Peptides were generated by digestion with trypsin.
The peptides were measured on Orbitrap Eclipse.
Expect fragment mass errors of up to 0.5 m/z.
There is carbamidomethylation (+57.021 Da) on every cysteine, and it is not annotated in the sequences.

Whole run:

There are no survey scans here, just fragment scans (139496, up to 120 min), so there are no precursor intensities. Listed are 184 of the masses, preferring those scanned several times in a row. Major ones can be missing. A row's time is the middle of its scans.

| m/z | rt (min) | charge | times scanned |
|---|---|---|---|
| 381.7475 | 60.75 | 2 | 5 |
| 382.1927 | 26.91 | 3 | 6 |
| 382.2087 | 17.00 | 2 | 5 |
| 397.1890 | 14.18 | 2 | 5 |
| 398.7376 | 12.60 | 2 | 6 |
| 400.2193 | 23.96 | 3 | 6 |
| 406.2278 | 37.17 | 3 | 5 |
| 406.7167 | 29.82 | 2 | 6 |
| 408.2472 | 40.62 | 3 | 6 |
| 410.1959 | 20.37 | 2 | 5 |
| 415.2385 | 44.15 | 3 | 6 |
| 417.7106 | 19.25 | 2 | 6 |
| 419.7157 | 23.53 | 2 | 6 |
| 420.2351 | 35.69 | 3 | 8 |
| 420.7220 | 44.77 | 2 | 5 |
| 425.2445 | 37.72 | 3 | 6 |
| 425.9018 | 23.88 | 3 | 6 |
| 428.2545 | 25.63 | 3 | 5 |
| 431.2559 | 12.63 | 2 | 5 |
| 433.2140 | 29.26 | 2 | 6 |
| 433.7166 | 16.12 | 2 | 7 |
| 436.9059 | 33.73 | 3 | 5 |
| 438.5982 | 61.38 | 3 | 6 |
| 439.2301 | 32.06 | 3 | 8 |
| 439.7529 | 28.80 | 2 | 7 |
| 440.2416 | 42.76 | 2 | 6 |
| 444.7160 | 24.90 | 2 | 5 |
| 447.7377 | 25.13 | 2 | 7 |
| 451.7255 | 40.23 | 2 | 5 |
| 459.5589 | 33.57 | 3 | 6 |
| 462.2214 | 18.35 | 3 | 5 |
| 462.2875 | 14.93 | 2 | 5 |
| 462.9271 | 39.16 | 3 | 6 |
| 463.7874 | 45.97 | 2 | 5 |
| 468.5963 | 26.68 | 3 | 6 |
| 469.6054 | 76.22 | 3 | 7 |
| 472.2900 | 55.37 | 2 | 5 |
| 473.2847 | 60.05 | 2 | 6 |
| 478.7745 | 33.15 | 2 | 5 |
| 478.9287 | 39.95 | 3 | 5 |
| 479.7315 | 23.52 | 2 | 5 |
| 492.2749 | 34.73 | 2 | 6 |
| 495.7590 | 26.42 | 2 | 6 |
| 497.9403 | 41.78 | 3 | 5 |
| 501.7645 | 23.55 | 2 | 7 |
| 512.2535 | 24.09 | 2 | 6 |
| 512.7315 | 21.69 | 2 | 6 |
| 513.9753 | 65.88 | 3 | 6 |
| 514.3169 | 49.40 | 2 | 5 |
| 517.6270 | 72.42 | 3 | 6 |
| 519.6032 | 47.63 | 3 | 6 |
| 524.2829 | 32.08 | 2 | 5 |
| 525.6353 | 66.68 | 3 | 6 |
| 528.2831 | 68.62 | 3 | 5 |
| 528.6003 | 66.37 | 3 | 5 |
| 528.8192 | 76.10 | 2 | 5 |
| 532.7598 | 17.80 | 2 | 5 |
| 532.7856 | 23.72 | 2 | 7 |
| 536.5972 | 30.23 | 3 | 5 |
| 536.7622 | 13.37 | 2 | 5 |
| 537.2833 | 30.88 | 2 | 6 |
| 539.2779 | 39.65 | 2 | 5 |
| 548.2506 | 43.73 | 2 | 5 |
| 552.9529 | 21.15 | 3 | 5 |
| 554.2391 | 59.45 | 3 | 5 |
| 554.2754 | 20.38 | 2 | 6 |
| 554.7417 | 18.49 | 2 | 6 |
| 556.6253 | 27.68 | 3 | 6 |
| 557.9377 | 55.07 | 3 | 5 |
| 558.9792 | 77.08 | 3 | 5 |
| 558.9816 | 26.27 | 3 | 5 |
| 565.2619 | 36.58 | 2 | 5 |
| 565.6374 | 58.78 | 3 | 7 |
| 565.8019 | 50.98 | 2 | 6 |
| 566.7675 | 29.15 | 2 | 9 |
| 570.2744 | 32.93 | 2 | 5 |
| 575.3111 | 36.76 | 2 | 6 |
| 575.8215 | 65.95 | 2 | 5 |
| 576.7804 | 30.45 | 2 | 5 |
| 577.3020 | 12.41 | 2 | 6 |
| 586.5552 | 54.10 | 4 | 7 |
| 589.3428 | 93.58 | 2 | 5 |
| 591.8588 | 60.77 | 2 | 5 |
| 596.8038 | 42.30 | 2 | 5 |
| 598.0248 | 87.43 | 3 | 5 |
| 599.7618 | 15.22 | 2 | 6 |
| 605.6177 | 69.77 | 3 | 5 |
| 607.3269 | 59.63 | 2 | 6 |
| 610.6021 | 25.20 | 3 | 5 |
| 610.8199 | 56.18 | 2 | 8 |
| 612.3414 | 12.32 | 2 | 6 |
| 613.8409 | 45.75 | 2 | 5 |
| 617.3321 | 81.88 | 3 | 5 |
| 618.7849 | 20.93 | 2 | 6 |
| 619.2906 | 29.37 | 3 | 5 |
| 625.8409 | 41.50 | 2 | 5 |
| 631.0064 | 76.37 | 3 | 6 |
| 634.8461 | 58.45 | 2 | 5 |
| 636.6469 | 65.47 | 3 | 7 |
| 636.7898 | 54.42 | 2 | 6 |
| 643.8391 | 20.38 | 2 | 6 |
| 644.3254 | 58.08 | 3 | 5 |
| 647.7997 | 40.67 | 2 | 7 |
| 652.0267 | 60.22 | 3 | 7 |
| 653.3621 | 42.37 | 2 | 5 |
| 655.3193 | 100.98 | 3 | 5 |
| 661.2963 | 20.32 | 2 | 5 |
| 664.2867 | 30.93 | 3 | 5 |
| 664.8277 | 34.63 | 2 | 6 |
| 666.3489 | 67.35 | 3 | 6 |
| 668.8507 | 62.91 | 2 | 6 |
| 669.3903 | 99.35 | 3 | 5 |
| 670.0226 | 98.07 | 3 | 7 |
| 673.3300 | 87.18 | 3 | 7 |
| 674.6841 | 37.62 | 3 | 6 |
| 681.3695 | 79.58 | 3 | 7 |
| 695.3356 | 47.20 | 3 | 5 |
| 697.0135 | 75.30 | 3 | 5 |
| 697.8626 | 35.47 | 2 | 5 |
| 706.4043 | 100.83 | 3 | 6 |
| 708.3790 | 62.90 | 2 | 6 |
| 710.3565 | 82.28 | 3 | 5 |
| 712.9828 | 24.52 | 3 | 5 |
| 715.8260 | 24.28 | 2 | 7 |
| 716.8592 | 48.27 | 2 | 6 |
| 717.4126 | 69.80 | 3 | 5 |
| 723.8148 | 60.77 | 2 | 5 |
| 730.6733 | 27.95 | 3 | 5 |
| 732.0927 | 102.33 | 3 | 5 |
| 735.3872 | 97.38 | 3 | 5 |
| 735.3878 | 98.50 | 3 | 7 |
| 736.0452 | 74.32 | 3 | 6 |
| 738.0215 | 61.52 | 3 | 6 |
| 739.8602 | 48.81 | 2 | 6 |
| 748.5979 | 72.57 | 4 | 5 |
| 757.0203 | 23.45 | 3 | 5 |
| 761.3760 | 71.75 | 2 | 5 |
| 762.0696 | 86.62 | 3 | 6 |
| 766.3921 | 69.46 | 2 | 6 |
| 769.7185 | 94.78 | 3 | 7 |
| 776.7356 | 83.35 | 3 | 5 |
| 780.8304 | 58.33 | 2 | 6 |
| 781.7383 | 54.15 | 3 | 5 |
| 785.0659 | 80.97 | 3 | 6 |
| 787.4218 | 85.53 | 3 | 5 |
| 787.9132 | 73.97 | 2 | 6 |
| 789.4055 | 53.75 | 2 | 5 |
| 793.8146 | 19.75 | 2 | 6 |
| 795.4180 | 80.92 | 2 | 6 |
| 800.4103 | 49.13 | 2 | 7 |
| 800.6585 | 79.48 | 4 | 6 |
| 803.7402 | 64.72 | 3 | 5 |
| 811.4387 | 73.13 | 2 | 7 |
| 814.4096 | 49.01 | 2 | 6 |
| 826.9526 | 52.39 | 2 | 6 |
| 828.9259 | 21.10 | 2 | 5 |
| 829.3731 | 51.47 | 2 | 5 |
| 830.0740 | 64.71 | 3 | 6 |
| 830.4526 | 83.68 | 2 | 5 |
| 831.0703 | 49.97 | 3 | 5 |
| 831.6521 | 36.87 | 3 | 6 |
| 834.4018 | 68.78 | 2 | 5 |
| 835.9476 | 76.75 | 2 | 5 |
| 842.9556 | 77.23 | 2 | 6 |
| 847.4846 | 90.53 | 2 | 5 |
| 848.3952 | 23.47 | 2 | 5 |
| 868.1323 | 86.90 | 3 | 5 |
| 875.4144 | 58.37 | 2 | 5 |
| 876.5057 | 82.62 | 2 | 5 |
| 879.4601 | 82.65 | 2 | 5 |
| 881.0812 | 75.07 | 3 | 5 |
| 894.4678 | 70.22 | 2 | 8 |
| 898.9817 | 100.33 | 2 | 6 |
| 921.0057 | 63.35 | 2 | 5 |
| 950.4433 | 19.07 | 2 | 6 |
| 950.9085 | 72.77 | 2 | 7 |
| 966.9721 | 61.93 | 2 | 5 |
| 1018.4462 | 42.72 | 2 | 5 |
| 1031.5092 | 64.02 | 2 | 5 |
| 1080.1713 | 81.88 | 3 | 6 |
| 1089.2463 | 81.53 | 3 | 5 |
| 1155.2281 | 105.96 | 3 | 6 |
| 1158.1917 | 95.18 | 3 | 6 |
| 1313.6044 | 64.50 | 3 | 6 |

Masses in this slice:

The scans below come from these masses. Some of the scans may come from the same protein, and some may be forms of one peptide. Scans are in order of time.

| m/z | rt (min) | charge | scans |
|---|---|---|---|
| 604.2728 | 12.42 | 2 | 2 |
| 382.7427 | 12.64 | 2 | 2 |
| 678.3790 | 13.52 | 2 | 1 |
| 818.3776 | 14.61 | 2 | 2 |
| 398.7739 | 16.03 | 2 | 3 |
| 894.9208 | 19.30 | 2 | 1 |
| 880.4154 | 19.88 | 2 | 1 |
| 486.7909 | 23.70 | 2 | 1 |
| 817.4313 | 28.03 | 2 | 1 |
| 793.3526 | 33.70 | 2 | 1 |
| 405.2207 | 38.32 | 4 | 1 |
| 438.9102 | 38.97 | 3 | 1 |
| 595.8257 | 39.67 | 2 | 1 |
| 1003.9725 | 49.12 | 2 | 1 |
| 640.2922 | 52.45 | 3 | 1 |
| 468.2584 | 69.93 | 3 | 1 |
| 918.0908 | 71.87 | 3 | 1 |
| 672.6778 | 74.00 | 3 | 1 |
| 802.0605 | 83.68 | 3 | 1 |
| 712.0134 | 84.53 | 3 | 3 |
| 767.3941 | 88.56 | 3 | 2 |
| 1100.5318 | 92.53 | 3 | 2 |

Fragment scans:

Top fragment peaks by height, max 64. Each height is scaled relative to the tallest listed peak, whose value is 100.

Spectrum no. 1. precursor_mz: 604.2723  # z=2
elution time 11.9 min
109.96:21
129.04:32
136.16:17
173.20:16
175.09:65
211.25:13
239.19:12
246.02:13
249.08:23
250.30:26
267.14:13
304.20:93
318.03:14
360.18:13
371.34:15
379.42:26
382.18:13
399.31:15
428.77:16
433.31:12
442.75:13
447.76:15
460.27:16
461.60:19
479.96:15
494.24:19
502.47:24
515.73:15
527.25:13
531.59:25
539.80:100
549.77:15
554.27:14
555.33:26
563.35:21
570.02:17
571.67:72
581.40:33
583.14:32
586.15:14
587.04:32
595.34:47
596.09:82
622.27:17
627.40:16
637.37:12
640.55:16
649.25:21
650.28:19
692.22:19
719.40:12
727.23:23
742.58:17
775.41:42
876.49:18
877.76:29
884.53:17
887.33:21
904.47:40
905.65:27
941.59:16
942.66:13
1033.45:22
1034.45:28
Best candidate: ERICSEEER
Certainty: more likely than not
Fragment ions:
  175.09 y1
  304.20 y2
  433.31 y3
  649.25 y5
  539.80 y8++
  399.31 b3
  775.41 b6
  904.47 b7
  1033.45 b8
  382.18 b3-NH3
  887.33 b7-NH3
  371.34 a3
  595.34 p-H2O++
  905.65 b7 13C

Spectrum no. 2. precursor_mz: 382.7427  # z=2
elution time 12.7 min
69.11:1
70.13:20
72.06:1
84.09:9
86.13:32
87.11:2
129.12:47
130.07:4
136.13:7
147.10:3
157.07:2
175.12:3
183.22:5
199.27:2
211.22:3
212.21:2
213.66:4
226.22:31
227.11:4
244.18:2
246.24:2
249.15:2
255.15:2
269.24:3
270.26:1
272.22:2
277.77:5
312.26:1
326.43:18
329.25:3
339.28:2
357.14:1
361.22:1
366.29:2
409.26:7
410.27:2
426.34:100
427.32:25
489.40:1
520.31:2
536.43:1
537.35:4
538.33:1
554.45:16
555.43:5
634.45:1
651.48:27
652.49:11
Best candidate: IPKPGPR
Certainty: highly likely
Fragment ions:
  175.12 y1
  329.25 y3
  426.34 y4
  213.66 y4++
  554.45 y5
  277.77 y5++
  651.48 y6
  326.43 y6++
  211.22 b2
  255.15 y2-NH3
  409.26 y4-NH3
  537.35 y5-NH3
  183.22 a2
  70.13 imm(P)
  410.27 y4-NH3 13C
  427.32 y4 13C
  538.33 y5-NH3 13C
  555.43 y5 13C
  652.49 y6 13C

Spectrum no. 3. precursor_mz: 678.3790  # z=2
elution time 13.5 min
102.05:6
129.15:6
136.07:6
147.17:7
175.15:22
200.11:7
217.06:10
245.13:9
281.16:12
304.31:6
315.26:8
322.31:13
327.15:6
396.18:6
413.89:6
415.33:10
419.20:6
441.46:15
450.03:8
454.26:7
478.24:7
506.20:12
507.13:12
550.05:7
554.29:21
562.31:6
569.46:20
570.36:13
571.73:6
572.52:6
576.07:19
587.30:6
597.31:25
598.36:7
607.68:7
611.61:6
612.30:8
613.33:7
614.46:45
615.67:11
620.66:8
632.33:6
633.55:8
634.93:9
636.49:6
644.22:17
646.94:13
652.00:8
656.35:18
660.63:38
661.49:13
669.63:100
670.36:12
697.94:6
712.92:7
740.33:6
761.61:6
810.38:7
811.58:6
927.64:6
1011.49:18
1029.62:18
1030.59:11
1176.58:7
Best candidate: VIISNSAYGKFR selected as M+1
Certainty: almost certain
Fragment ions:
  175.15 y1
  322.31 y2
  507.13 y4
  670.36 y5
  1029.62 y9
  614.46 b6
  304.31 y2-H2O
  810.38 y7-H2O
  1011.49 y9-H2O
  597.31 b6-NH3
  136.07 imm(Y)
  598.36 b6-NH3 13C
  1030.59 y9 13C

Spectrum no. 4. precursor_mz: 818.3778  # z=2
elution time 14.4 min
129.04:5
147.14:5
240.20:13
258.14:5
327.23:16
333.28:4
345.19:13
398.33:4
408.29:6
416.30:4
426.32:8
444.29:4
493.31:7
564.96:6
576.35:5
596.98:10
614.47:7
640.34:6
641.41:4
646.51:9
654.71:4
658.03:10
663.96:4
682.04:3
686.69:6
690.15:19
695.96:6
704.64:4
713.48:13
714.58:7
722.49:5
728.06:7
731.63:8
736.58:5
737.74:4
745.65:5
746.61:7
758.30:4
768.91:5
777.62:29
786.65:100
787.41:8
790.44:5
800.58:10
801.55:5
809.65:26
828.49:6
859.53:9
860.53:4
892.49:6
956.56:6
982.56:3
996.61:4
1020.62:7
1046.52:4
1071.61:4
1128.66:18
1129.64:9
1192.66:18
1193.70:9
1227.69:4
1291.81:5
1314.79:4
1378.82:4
Best candidate: GSLSVGDKDHM[Oxidation]CSVK
Certainty: almost certain
Fragment ions:
  147.14 y1
  333.28 y3
  493.31 y4
  640.34 y5
  777.62 y6
  892.49 y7
  1020.62 y8
  1192.66 y10
  596.98 y10++
  1291.81 y11
  646.51 y11++
  1378.82 y12
  690.15 y12++
  746.61 y13++
  258.14 b3
  345.19 b4
  444.29 b5
  859.53 b9
  996.61 b10
  240.20 b3-H2O
  327.23 b4-H2O
  426.32 b5-H2O
  416.30 a5
  809.65 p-H2O++
  860.53 b9 13C
  1193.70 y10 13C

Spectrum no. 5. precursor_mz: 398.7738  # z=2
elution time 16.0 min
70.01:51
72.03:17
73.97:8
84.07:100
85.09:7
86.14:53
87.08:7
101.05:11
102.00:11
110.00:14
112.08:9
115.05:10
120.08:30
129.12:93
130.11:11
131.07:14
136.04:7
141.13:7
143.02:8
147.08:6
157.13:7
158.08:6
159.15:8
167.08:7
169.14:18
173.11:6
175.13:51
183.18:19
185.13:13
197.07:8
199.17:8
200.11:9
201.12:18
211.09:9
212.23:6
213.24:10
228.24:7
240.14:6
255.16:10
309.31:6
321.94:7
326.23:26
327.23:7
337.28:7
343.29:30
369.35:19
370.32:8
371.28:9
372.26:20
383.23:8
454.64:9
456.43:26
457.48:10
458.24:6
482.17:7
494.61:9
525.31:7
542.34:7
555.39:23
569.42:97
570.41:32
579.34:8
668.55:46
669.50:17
Best candidate: KVIIPAR
Certainty: almost certain
Fragment ions:
  175.13 y1
  343.29 y3
  456.43 y4
  569.42 y5
  668.55 y6
  157.13 y1-H2O
  326.23 y3-NH3
  70.01 imm(P)
  72.03 imm(V)
  86.14 imm(L/I)
  457.48 y4 13C
  570.41 y5 13C
  669.50 y6 13C

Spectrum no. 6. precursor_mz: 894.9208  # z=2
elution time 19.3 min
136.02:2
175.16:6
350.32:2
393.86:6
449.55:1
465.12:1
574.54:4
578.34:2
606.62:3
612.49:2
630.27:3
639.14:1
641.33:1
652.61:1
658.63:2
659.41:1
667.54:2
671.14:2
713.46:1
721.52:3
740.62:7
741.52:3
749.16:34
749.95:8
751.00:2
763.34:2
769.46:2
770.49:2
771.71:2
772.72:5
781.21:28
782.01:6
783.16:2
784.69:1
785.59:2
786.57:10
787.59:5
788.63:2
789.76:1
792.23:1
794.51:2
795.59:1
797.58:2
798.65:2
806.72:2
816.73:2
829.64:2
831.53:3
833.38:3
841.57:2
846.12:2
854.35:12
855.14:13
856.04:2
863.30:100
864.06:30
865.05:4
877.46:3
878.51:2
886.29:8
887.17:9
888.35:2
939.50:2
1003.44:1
Best candidate: IDYGEYM[Oxidation]DKNNVRR
Certainty: almost certain
Fragment ions:
  175.16 y1
  786.57 y6
  606.62 y9++
  781.21 y12++
  136.02 imm(Y)
  787.59 y6 13C

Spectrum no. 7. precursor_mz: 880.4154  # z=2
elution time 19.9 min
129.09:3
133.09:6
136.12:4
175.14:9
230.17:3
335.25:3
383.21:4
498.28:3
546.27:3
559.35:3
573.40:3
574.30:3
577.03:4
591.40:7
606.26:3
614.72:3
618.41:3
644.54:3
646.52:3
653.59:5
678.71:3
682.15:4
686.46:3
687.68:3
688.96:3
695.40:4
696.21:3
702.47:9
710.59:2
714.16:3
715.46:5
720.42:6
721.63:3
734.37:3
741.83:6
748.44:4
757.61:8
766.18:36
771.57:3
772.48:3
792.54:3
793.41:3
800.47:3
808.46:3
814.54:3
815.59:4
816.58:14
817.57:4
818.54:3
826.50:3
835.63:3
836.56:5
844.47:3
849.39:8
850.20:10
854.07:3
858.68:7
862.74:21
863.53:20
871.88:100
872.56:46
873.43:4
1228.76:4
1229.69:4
Best candidate: QTPAGPETEEEPYRR
Certainty: more likely than not
Fragment ions:
  175.14 y1
  591.40 y4
  720.42 y5
  849.39 y6
  766.18 y13++
  816.58 y14++
  230.17 b2
  573.40 y4-H2O
  702.47 y5-H2O
  871.88 p-H2O++
  136.12 imm(Y)

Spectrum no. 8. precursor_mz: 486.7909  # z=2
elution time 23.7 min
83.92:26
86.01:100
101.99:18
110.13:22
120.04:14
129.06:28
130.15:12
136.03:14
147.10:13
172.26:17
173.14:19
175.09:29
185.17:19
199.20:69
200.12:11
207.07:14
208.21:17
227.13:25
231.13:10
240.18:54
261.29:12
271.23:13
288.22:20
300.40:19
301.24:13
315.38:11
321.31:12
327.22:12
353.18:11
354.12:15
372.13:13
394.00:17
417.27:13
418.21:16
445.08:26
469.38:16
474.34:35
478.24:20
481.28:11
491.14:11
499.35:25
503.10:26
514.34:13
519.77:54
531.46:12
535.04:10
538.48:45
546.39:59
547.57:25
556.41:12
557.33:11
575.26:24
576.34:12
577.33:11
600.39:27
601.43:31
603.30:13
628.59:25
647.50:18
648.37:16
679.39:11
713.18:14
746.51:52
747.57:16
Best candidate: IFRGQVPR
Certainty: about even
Fragment ions:
  175.09 y1
  499.35 y4
  556.41 y5
  261.29 b2
  417.27 b3
  474.34 b4
  353.18 y3-H2O
  120.04 imm(F)

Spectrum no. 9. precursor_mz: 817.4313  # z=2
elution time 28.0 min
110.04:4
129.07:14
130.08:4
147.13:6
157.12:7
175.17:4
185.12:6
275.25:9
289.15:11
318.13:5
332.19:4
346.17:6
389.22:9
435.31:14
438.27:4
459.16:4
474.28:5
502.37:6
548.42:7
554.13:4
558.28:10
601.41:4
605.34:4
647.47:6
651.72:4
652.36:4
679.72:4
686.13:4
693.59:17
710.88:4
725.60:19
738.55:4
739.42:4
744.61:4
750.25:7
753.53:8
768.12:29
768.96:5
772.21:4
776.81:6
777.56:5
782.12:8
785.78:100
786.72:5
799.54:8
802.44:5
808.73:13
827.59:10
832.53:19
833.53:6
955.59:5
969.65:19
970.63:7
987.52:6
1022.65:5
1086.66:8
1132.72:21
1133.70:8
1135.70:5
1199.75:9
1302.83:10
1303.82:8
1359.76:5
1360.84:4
Best candidate: ALM[Oxidation]GLYHGQVLCKK
Certainty: almost certain
Fragment ions:
  147.13 y1
  275.25 y2
  435.31 y3
  548.42 y4
  832.53 y7
  969.65 y8
  1132.72 y9
  1302.83 y11
  725.60 y12++
  782.12 y13++
  185.12 b2
  332.19 b3
  389.22 b4
  502.37 b5
  802.44 b7
  987.52 b9
  1086.66 b10
  1199.75 b11
  1359.76 b12
  474.28 a5
  808.73 p-H2O++
  110.04 imm(H)
  833.53 y7 13C
  1133.70 y9 13C
  1303.82 y11 13C
  1360.84 b12 13C

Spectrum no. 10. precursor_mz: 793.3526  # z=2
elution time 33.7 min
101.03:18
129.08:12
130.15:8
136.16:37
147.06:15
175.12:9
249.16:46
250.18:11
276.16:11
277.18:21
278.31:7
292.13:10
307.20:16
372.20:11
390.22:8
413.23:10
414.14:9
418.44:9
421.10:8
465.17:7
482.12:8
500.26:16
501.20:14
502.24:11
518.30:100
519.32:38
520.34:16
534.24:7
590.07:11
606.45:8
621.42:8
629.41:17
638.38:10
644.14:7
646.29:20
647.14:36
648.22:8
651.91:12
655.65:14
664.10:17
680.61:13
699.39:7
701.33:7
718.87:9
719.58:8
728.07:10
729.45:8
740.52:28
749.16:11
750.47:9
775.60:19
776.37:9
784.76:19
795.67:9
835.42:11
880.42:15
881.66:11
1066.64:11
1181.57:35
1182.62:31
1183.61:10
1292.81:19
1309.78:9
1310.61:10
Best candidate: IYQN[Deamidated]GESFQPNCK
Certainty: almost certain
Fragment ions:
  147.06 y1
  307.20 y2
  421.10 y3
  518.30 y4
  646.29 y5
  880.42 y7
  1066.64 y9
  1181.57 y10
  277.18 b2
  129.08 y1-H2O
  500.26 y4-H2O
  249.16 a2
  136.16 imm(Y)
  519.32 y4 13C
  1182.62 y10 13C

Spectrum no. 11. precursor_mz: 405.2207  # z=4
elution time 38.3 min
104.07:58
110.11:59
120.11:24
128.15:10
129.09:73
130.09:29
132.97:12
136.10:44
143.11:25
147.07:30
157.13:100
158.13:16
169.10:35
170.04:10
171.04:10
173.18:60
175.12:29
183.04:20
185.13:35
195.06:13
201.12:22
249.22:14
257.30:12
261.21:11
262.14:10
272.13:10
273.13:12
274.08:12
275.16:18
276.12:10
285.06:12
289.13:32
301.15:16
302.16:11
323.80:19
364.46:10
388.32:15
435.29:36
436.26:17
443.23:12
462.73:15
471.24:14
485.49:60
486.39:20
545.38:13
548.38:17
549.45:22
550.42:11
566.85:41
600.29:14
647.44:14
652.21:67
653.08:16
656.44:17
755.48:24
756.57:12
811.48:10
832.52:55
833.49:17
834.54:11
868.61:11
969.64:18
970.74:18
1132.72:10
Compared with scan 9, the neutral mass is about 15.99 Da lighter. The peaks in common include scan 9's b2, y1, y2, y3, y4, y7, y8 and y9.
Best candidate: ALMGLYHGQVLCKK
Certainty: almost certain
Fragment ions:
  147.07 y1
  275.16 y2
  435.29 y3
  548.38 y4
  647.44 y5
  388.32 y6++
  832.52 y7
  969.64 y8
  485.49 y8++
  1132.72 y9
  566.85 y9++
  652.21 y11++
  185.13 b2
  129.09 y1-H2O
  157.13 a2
  104.07 imm(M)
  110.11 imm(H)
  136.10 imm(Y)
  833.49 y7 13C

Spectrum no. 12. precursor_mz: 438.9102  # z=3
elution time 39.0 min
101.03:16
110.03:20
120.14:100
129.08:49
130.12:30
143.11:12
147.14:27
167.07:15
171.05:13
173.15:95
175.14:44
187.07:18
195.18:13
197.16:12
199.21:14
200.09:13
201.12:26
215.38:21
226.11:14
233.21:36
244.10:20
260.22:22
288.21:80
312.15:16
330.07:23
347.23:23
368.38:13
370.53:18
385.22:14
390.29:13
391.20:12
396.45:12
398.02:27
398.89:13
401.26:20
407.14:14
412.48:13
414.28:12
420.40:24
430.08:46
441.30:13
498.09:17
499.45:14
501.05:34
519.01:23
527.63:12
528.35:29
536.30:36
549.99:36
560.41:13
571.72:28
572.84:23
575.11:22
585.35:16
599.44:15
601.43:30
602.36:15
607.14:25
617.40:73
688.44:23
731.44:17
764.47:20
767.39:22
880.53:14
Best candidate: KDKFNPVNQPK
Certainty: less likely
Other candidates: DAIVADLESIIR - less likely
Another sequence also explains some of the peaks.
Fragment ions under the best match:
  147.14 y1
  585.35 y5
  260.22 b4++
  129.08 y1-H2O
  101.03 a1
  226.11 b2-H2O or y2-H2O
  244.10 y2 or b2
  536.30 y9++ or b9++
  120.14 imm(F)

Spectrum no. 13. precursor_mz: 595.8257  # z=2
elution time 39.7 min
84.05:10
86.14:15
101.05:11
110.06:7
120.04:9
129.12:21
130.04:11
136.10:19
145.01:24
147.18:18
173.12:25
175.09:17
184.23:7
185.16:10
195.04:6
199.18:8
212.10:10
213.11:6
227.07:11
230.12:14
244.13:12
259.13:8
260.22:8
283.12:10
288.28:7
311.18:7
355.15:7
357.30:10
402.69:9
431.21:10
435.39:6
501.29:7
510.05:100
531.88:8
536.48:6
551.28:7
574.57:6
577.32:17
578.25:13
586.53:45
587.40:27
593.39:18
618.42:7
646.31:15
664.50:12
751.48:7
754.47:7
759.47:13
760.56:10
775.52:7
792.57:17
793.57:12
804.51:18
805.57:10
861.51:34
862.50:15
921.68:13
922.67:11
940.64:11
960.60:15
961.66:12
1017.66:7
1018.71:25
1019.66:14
Best candidate: ATPEQYQILK
Certainty: highly likely
Fragment ions:
  147.18 y1
  664.50 y5
  792.57 y6
  921.68 y7
  1018.71 y8
  510.05 y8++
  173.12 b2
  129.12 y1-H2O
  775.52 y6-NH3
  586.53 p-H2O++
  86.14 imm(L/I)
  136.10 imm(Y)
  1019.66 y8 13C

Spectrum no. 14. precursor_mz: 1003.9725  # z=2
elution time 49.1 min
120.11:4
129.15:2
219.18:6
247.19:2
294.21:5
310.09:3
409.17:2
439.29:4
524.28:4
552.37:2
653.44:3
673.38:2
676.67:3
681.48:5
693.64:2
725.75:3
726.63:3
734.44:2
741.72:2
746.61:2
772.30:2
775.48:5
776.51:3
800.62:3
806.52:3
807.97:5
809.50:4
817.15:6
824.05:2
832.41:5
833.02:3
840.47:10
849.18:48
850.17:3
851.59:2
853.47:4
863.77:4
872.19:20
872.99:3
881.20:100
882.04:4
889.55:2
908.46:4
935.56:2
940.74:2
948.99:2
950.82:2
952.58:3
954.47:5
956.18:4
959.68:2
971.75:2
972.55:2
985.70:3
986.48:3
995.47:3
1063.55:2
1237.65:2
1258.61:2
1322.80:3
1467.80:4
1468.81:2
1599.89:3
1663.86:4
Best candidate: VFPPDEIEQVSNKDDM[Oxidation]K
Certainty: almost certain
Fragment ions:
  294.21 y2
  409.17 y3
  524.28 y4
  853.47 y7
  952.58 y8
  1322.80 y11
  1663.86 y14
  832.41 y14++
  881.20 y15++
  954.47 y16++
  247.19 b2
  129.15 y1-H2O
  1063.55 y9-NH3
  872.19 y15-H2O++
  219.18 a2
  120.11 imm(F)

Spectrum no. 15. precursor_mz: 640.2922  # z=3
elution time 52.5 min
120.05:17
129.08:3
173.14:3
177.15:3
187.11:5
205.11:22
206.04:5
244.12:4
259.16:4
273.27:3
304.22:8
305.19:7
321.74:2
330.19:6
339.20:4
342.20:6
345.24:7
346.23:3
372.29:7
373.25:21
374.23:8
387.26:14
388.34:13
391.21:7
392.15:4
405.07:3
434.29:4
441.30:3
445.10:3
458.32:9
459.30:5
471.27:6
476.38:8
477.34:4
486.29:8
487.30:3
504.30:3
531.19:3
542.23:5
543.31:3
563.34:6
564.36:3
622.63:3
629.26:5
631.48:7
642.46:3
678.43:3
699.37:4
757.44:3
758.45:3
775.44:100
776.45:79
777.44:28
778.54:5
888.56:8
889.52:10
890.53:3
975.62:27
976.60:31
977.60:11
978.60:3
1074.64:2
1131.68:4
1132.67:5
Best candidate: VDPSLM[Oxidation]EDSDDGPSLPTK
Certainty: highly likely
Fragment ions:
  345.24 y3
  458.32 y4
  642.46 y6
  699.37 y7
  1131.68 y11
  129.08 y1-H2O
  441.30 y4-NH3
  187.11 a2

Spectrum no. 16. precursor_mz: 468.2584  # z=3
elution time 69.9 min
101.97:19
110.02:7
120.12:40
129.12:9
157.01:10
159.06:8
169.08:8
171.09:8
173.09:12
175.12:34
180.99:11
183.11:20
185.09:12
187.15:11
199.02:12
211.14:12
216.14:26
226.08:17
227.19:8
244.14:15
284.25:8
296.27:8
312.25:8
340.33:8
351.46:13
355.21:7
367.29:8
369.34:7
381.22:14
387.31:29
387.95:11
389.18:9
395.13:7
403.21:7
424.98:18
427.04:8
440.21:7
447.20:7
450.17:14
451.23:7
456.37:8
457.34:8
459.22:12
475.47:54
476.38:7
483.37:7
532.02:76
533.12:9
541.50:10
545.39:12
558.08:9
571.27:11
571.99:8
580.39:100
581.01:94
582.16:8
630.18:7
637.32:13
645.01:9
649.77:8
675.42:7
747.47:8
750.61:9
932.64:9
Best candidate: NEPLTFAWLRR
Certainty: almost certain
Fragment ions:
  175.12 y1
  351.46 y5++
  424.98 y6++
  475.47 y7++
  532.02 y8++
  355.21 y8+++
  580.39 y9++
  645.01 y10++
  244.14 b2
  226.08 b2-H2O
  216.14 a2
  387.31 b7++ or y9+++
  120.12 imm(F)
  159.06 imm(W)

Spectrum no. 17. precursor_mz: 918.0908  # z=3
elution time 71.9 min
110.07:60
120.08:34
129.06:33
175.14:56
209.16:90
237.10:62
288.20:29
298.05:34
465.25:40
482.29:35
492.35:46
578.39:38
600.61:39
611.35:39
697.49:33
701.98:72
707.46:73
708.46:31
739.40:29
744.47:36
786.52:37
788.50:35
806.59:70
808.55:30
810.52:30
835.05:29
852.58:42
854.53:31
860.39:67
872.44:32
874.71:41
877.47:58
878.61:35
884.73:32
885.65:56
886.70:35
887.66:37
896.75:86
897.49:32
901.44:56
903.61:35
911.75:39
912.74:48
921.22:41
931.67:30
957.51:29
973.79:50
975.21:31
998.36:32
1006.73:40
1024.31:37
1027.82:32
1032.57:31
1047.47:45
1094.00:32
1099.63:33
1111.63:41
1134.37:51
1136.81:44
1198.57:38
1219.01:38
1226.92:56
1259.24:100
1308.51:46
Best candidate: HVDLLEVAQETDGFSGSDLKEM[Oxidation]CR
Certainty: almost certain
Fragment ions:
  175.14 y1
  482.29 y3
  611.35 y4
  739.40 y5
  852.58 y6
  1111.63 y9
  1198.57 y10
  701.98 y12++
  874.71 y15++
  973.79 y17++
  1308.51 y23++
  237.10 b2
  465.25 b4
  578.39 b5
  707.46 b6
  806.59 b7
  877.47 b8
  209.16 a2
  110.07 imm(H)
  120.08 imm(F)
  708.46 b6 13C
  878.61 b8 13C

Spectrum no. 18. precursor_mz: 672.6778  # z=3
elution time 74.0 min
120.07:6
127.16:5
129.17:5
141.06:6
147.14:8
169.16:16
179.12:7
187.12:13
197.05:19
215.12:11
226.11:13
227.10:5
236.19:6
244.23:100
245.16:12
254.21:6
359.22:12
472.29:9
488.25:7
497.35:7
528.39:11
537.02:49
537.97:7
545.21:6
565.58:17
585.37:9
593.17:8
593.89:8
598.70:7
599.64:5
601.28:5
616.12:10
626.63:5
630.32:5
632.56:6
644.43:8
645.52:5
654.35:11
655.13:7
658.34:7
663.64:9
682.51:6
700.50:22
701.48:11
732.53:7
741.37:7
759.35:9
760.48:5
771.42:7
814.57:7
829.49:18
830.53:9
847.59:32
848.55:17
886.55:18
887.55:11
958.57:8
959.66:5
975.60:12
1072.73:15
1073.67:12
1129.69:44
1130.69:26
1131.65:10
Best candidate: AGSKEAASGKADGHAATLVM[Oxidation]K
Certainty: almost certain
Fragment ions:
  147.14 y1
  886.55 y8
  472.29 y9++
  1129.69 y11
  565.58 y11++
  759.35 b9
  958.57 b11
  537.02 b12++
  732.53 y7-NH3
  741.37 b9-H2O
  528.39 b12-H2O++
  760.48 b9 13C
  959.66 b11 13C

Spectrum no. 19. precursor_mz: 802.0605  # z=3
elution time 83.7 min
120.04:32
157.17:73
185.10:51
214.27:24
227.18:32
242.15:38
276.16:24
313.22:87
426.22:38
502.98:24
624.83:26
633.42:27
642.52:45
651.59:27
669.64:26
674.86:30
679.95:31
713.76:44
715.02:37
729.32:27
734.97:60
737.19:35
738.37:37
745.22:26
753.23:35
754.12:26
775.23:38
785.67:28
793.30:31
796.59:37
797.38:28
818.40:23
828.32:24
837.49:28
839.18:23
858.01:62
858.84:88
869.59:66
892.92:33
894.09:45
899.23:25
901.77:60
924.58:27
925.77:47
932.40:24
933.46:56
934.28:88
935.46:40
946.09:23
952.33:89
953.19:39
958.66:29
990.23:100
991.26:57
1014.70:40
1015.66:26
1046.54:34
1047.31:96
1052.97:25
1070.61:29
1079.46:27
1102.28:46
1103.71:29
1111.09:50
Best candidate: ALQLLQM[Oxidation]YYEGRFPCLEEK
Certainty: highly likely
Fragment ions:
  276.16 y2
  775.23 y6
  869.59 y13++
  933.46 y14++
  990.23 y15++
  1046.54 y16++
  185.10 b2
  313.22 b3
  426.22 b4
  924.58 y14-H2O++
  157.17 a2
  120.04 imm(F)

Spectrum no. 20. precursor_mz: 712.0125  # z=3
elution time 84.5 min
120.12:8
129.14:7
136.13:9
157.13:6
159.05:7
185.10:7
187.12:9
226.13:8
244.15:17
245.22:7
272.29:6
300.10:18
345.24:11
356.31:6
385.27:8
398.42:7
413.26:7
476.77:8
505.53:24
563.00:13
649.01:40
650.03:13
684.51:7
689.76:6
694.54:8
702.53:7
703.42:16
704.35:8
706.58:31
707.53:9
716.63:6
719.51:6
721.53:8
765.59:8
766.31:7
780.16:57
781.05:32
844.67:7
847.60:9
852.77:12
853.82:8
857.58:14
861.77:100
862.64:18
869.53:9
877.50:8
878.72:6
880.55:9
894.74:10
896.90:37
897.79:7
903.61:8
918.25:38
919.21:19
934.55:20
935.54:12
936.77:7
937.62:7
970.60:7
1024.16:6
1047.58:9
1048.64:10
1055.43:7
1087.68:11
Best candidate: ADILYFDGDDAISYRFPR
Certainty: almost certain
Fragment ions:
  563.00 y9++
  649.01 y11++
  706.58 y12++
  780.16 y13++
  861.77 y14++
  918.25 y15++
  187.12 b2
  300.10 b3
  413.26 b4
  157.13 y1-H2O
  877.50 b8-H2O
  159.05 a2
  385.27 a4
  505.53 y8++ or b9++
  120.12 imm(F)
  136.13 imm(Y)

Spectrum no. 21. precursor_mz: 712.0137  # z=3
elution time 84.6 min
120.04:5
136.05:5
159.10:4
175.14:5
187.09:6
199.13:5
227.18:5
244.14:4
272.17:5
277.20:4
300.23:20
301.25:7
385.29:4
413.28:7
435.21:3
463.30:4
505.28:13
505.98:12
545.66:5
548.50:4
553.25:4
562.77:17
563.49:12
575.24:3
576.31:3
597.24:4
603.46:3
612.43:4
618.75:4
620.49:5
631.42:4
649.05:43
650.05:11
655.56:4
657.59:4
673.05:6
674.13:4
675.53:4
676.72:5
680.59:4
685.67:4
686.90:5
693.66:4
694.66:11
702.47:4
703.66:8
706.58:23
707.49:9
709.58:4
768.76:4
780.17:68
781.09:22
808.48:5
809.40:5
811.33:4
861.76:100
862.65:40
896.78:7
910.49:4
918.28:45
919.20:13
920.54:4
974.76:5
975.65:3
The same precursor as scan 20 and at about the same time. Shared peaks include that scan's b2, b3, y9++, y11++, y12++, y13++, y14++ and y15++.
Best candidate: ADILYFDGDDAISYRFPR
Certainty: almost certain
Fragment ions:
  175.14 y1
  575.24 y4
  505.28 y8++
  562.77 y9++
  620.49 y10++
  649.05 y11++
  706.58 y12++
  780.17 y13++
  861.76 y14++
  918.28 y15++
  187.09 b2
  300.23 b3
  505.98 b9++
  563.49 b10++
  808.48 y6-NH3
  920.54 y7-H2O
  159.10 a2
  120.04 imm(F)
  136.05 imm(Y)

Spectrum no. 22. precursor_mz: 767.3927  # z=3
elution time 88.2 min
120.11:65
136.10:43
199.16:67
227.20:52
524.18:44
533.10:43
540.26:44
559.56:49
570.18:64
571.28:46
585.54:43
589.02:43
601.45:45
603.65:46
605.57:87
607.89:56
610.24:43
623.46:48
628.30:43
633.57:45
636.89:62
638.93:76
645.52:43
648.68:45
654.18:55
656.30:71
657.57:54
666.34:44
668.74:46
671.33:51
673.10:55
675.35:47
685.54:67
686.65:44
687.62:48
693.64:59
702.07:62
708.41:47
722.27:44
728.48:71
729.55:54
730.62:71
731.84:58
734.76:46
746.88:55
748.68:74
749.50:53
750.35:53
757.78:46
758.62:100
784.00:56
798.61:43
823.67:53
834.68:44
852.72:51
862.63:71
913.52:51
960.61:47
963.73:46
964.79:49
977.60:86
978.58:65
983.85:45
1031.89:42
Best candidate: EDKWVWTRM[Oxidation]NPSGVKPTPR
Certainty: about even
Fragment ions:
  730.62 b11++
  964.79 y16++ or b16++

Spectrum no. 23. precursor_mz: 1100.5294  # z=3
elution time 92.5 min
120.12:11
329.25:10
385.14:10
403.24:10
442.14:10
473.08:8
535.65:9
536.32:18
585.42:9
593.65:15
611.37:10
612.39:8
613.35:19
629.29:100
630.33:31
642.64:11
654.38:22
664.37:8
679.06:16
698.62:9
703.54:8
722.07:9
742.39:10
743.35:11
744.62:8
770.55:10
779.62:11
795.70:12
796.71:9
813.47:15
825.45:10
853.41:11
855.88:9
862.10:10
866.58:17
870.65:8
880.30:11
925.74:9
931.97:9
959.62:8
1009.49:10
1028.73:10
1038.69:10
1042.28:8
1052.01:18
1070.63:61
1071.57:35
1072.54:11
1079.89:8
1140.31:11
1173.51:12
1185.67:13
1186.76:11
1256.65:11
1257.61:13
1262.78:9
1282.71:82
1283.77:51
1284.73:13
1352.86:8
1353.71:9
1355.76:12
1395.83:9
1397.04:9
Best candidate: SQIHM[Oxidation]PGVGDFAVSDISFLPDPCALPEQQK
Certainty: almost certain
Fragment ions:
  403.24 y3
  629.29 y5
  742.39 y6
  813.47 y7
  1070.63 y9
  1282.71 y11
  1395.83 y12
  698.62 y12++
  329.25 b3
  613.35 b5
  866.58 b8
  1038.69 b10
  1256.65 b12
  1355.76 b13
  722.07 b14++
  779.62 b15++
  1009.49 b19++
  611.37 y5-H2O
  770.55 b15-H2O++
  870.65 b17-H2O++
  585.42 a5
  593.65 b11++ or y10++
  1185.67 y10 or b11
  120.12 imm(F)
  630.33 y5 13C
  1071.57 y9 13C
  1283.77 y11 13C

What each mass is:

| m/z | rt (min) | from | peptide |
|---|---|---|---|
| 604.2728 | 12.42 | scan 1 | ERICSEEER (uncertain) |
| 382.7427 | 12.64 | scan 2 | IPKPGPR |
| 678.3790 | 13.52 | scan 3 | VIISNSAYGKFR selected as M+1 |
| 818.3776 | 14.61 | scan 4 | GSLSVGDKDHM[Oxidation]CSVK |
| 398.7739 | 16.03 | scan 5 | KVIIPAR |
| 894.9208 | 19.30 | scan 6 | IDYGEYM[Oxidation]DKNNVRR |
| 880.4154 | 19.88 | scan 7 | QTPAGPETEEEPYRR (uncertain) |
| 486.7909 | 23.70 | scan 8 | IFRGQVPR (only a guess) |
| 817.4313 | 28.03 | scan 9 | ALM[Oxidation]GLYHGQVLCKK |
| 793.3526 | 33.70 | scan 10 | IYQN[Deamidated]GESFQPNCK |
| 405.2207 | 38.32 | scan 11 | ALMGLYHGQVLCKK |
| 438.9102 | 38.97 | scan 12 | KDKFNPVNQPK (only a guess) |
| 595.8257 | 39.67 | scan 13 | ATPEQYQILK |
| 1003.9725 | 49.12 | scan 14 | VFPPDEIEQVSNKDDM[Oxidation]K |
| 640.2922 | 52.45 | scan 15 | VDPSLM[Oxidation]EDSDDGPSLPTK |
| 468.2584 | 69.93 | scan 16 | NEPLTFAWLRR |
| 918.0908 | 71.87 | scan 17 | HVDLLEVAQETDGFSGSDLKEM[Oxidation]CR |
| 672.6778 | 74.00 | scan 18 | AGSKEAASGKADGHAATLVM[Oxidation]K |
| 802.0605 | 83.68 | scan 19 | ALQLLQM[Oxidation]YYEGRFPCLEEK |
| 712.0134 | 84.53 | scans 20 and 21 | ADILYFDGDDAISYRFPR |
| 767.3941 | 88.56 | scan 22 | EDKWVWTRM[Oxidation]NPSGVKPTPR (only a guess) |
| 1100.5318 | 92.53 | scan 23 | SQIHM[Oxidation]PGVGDFAVSDISFLPDPCALPEQQK |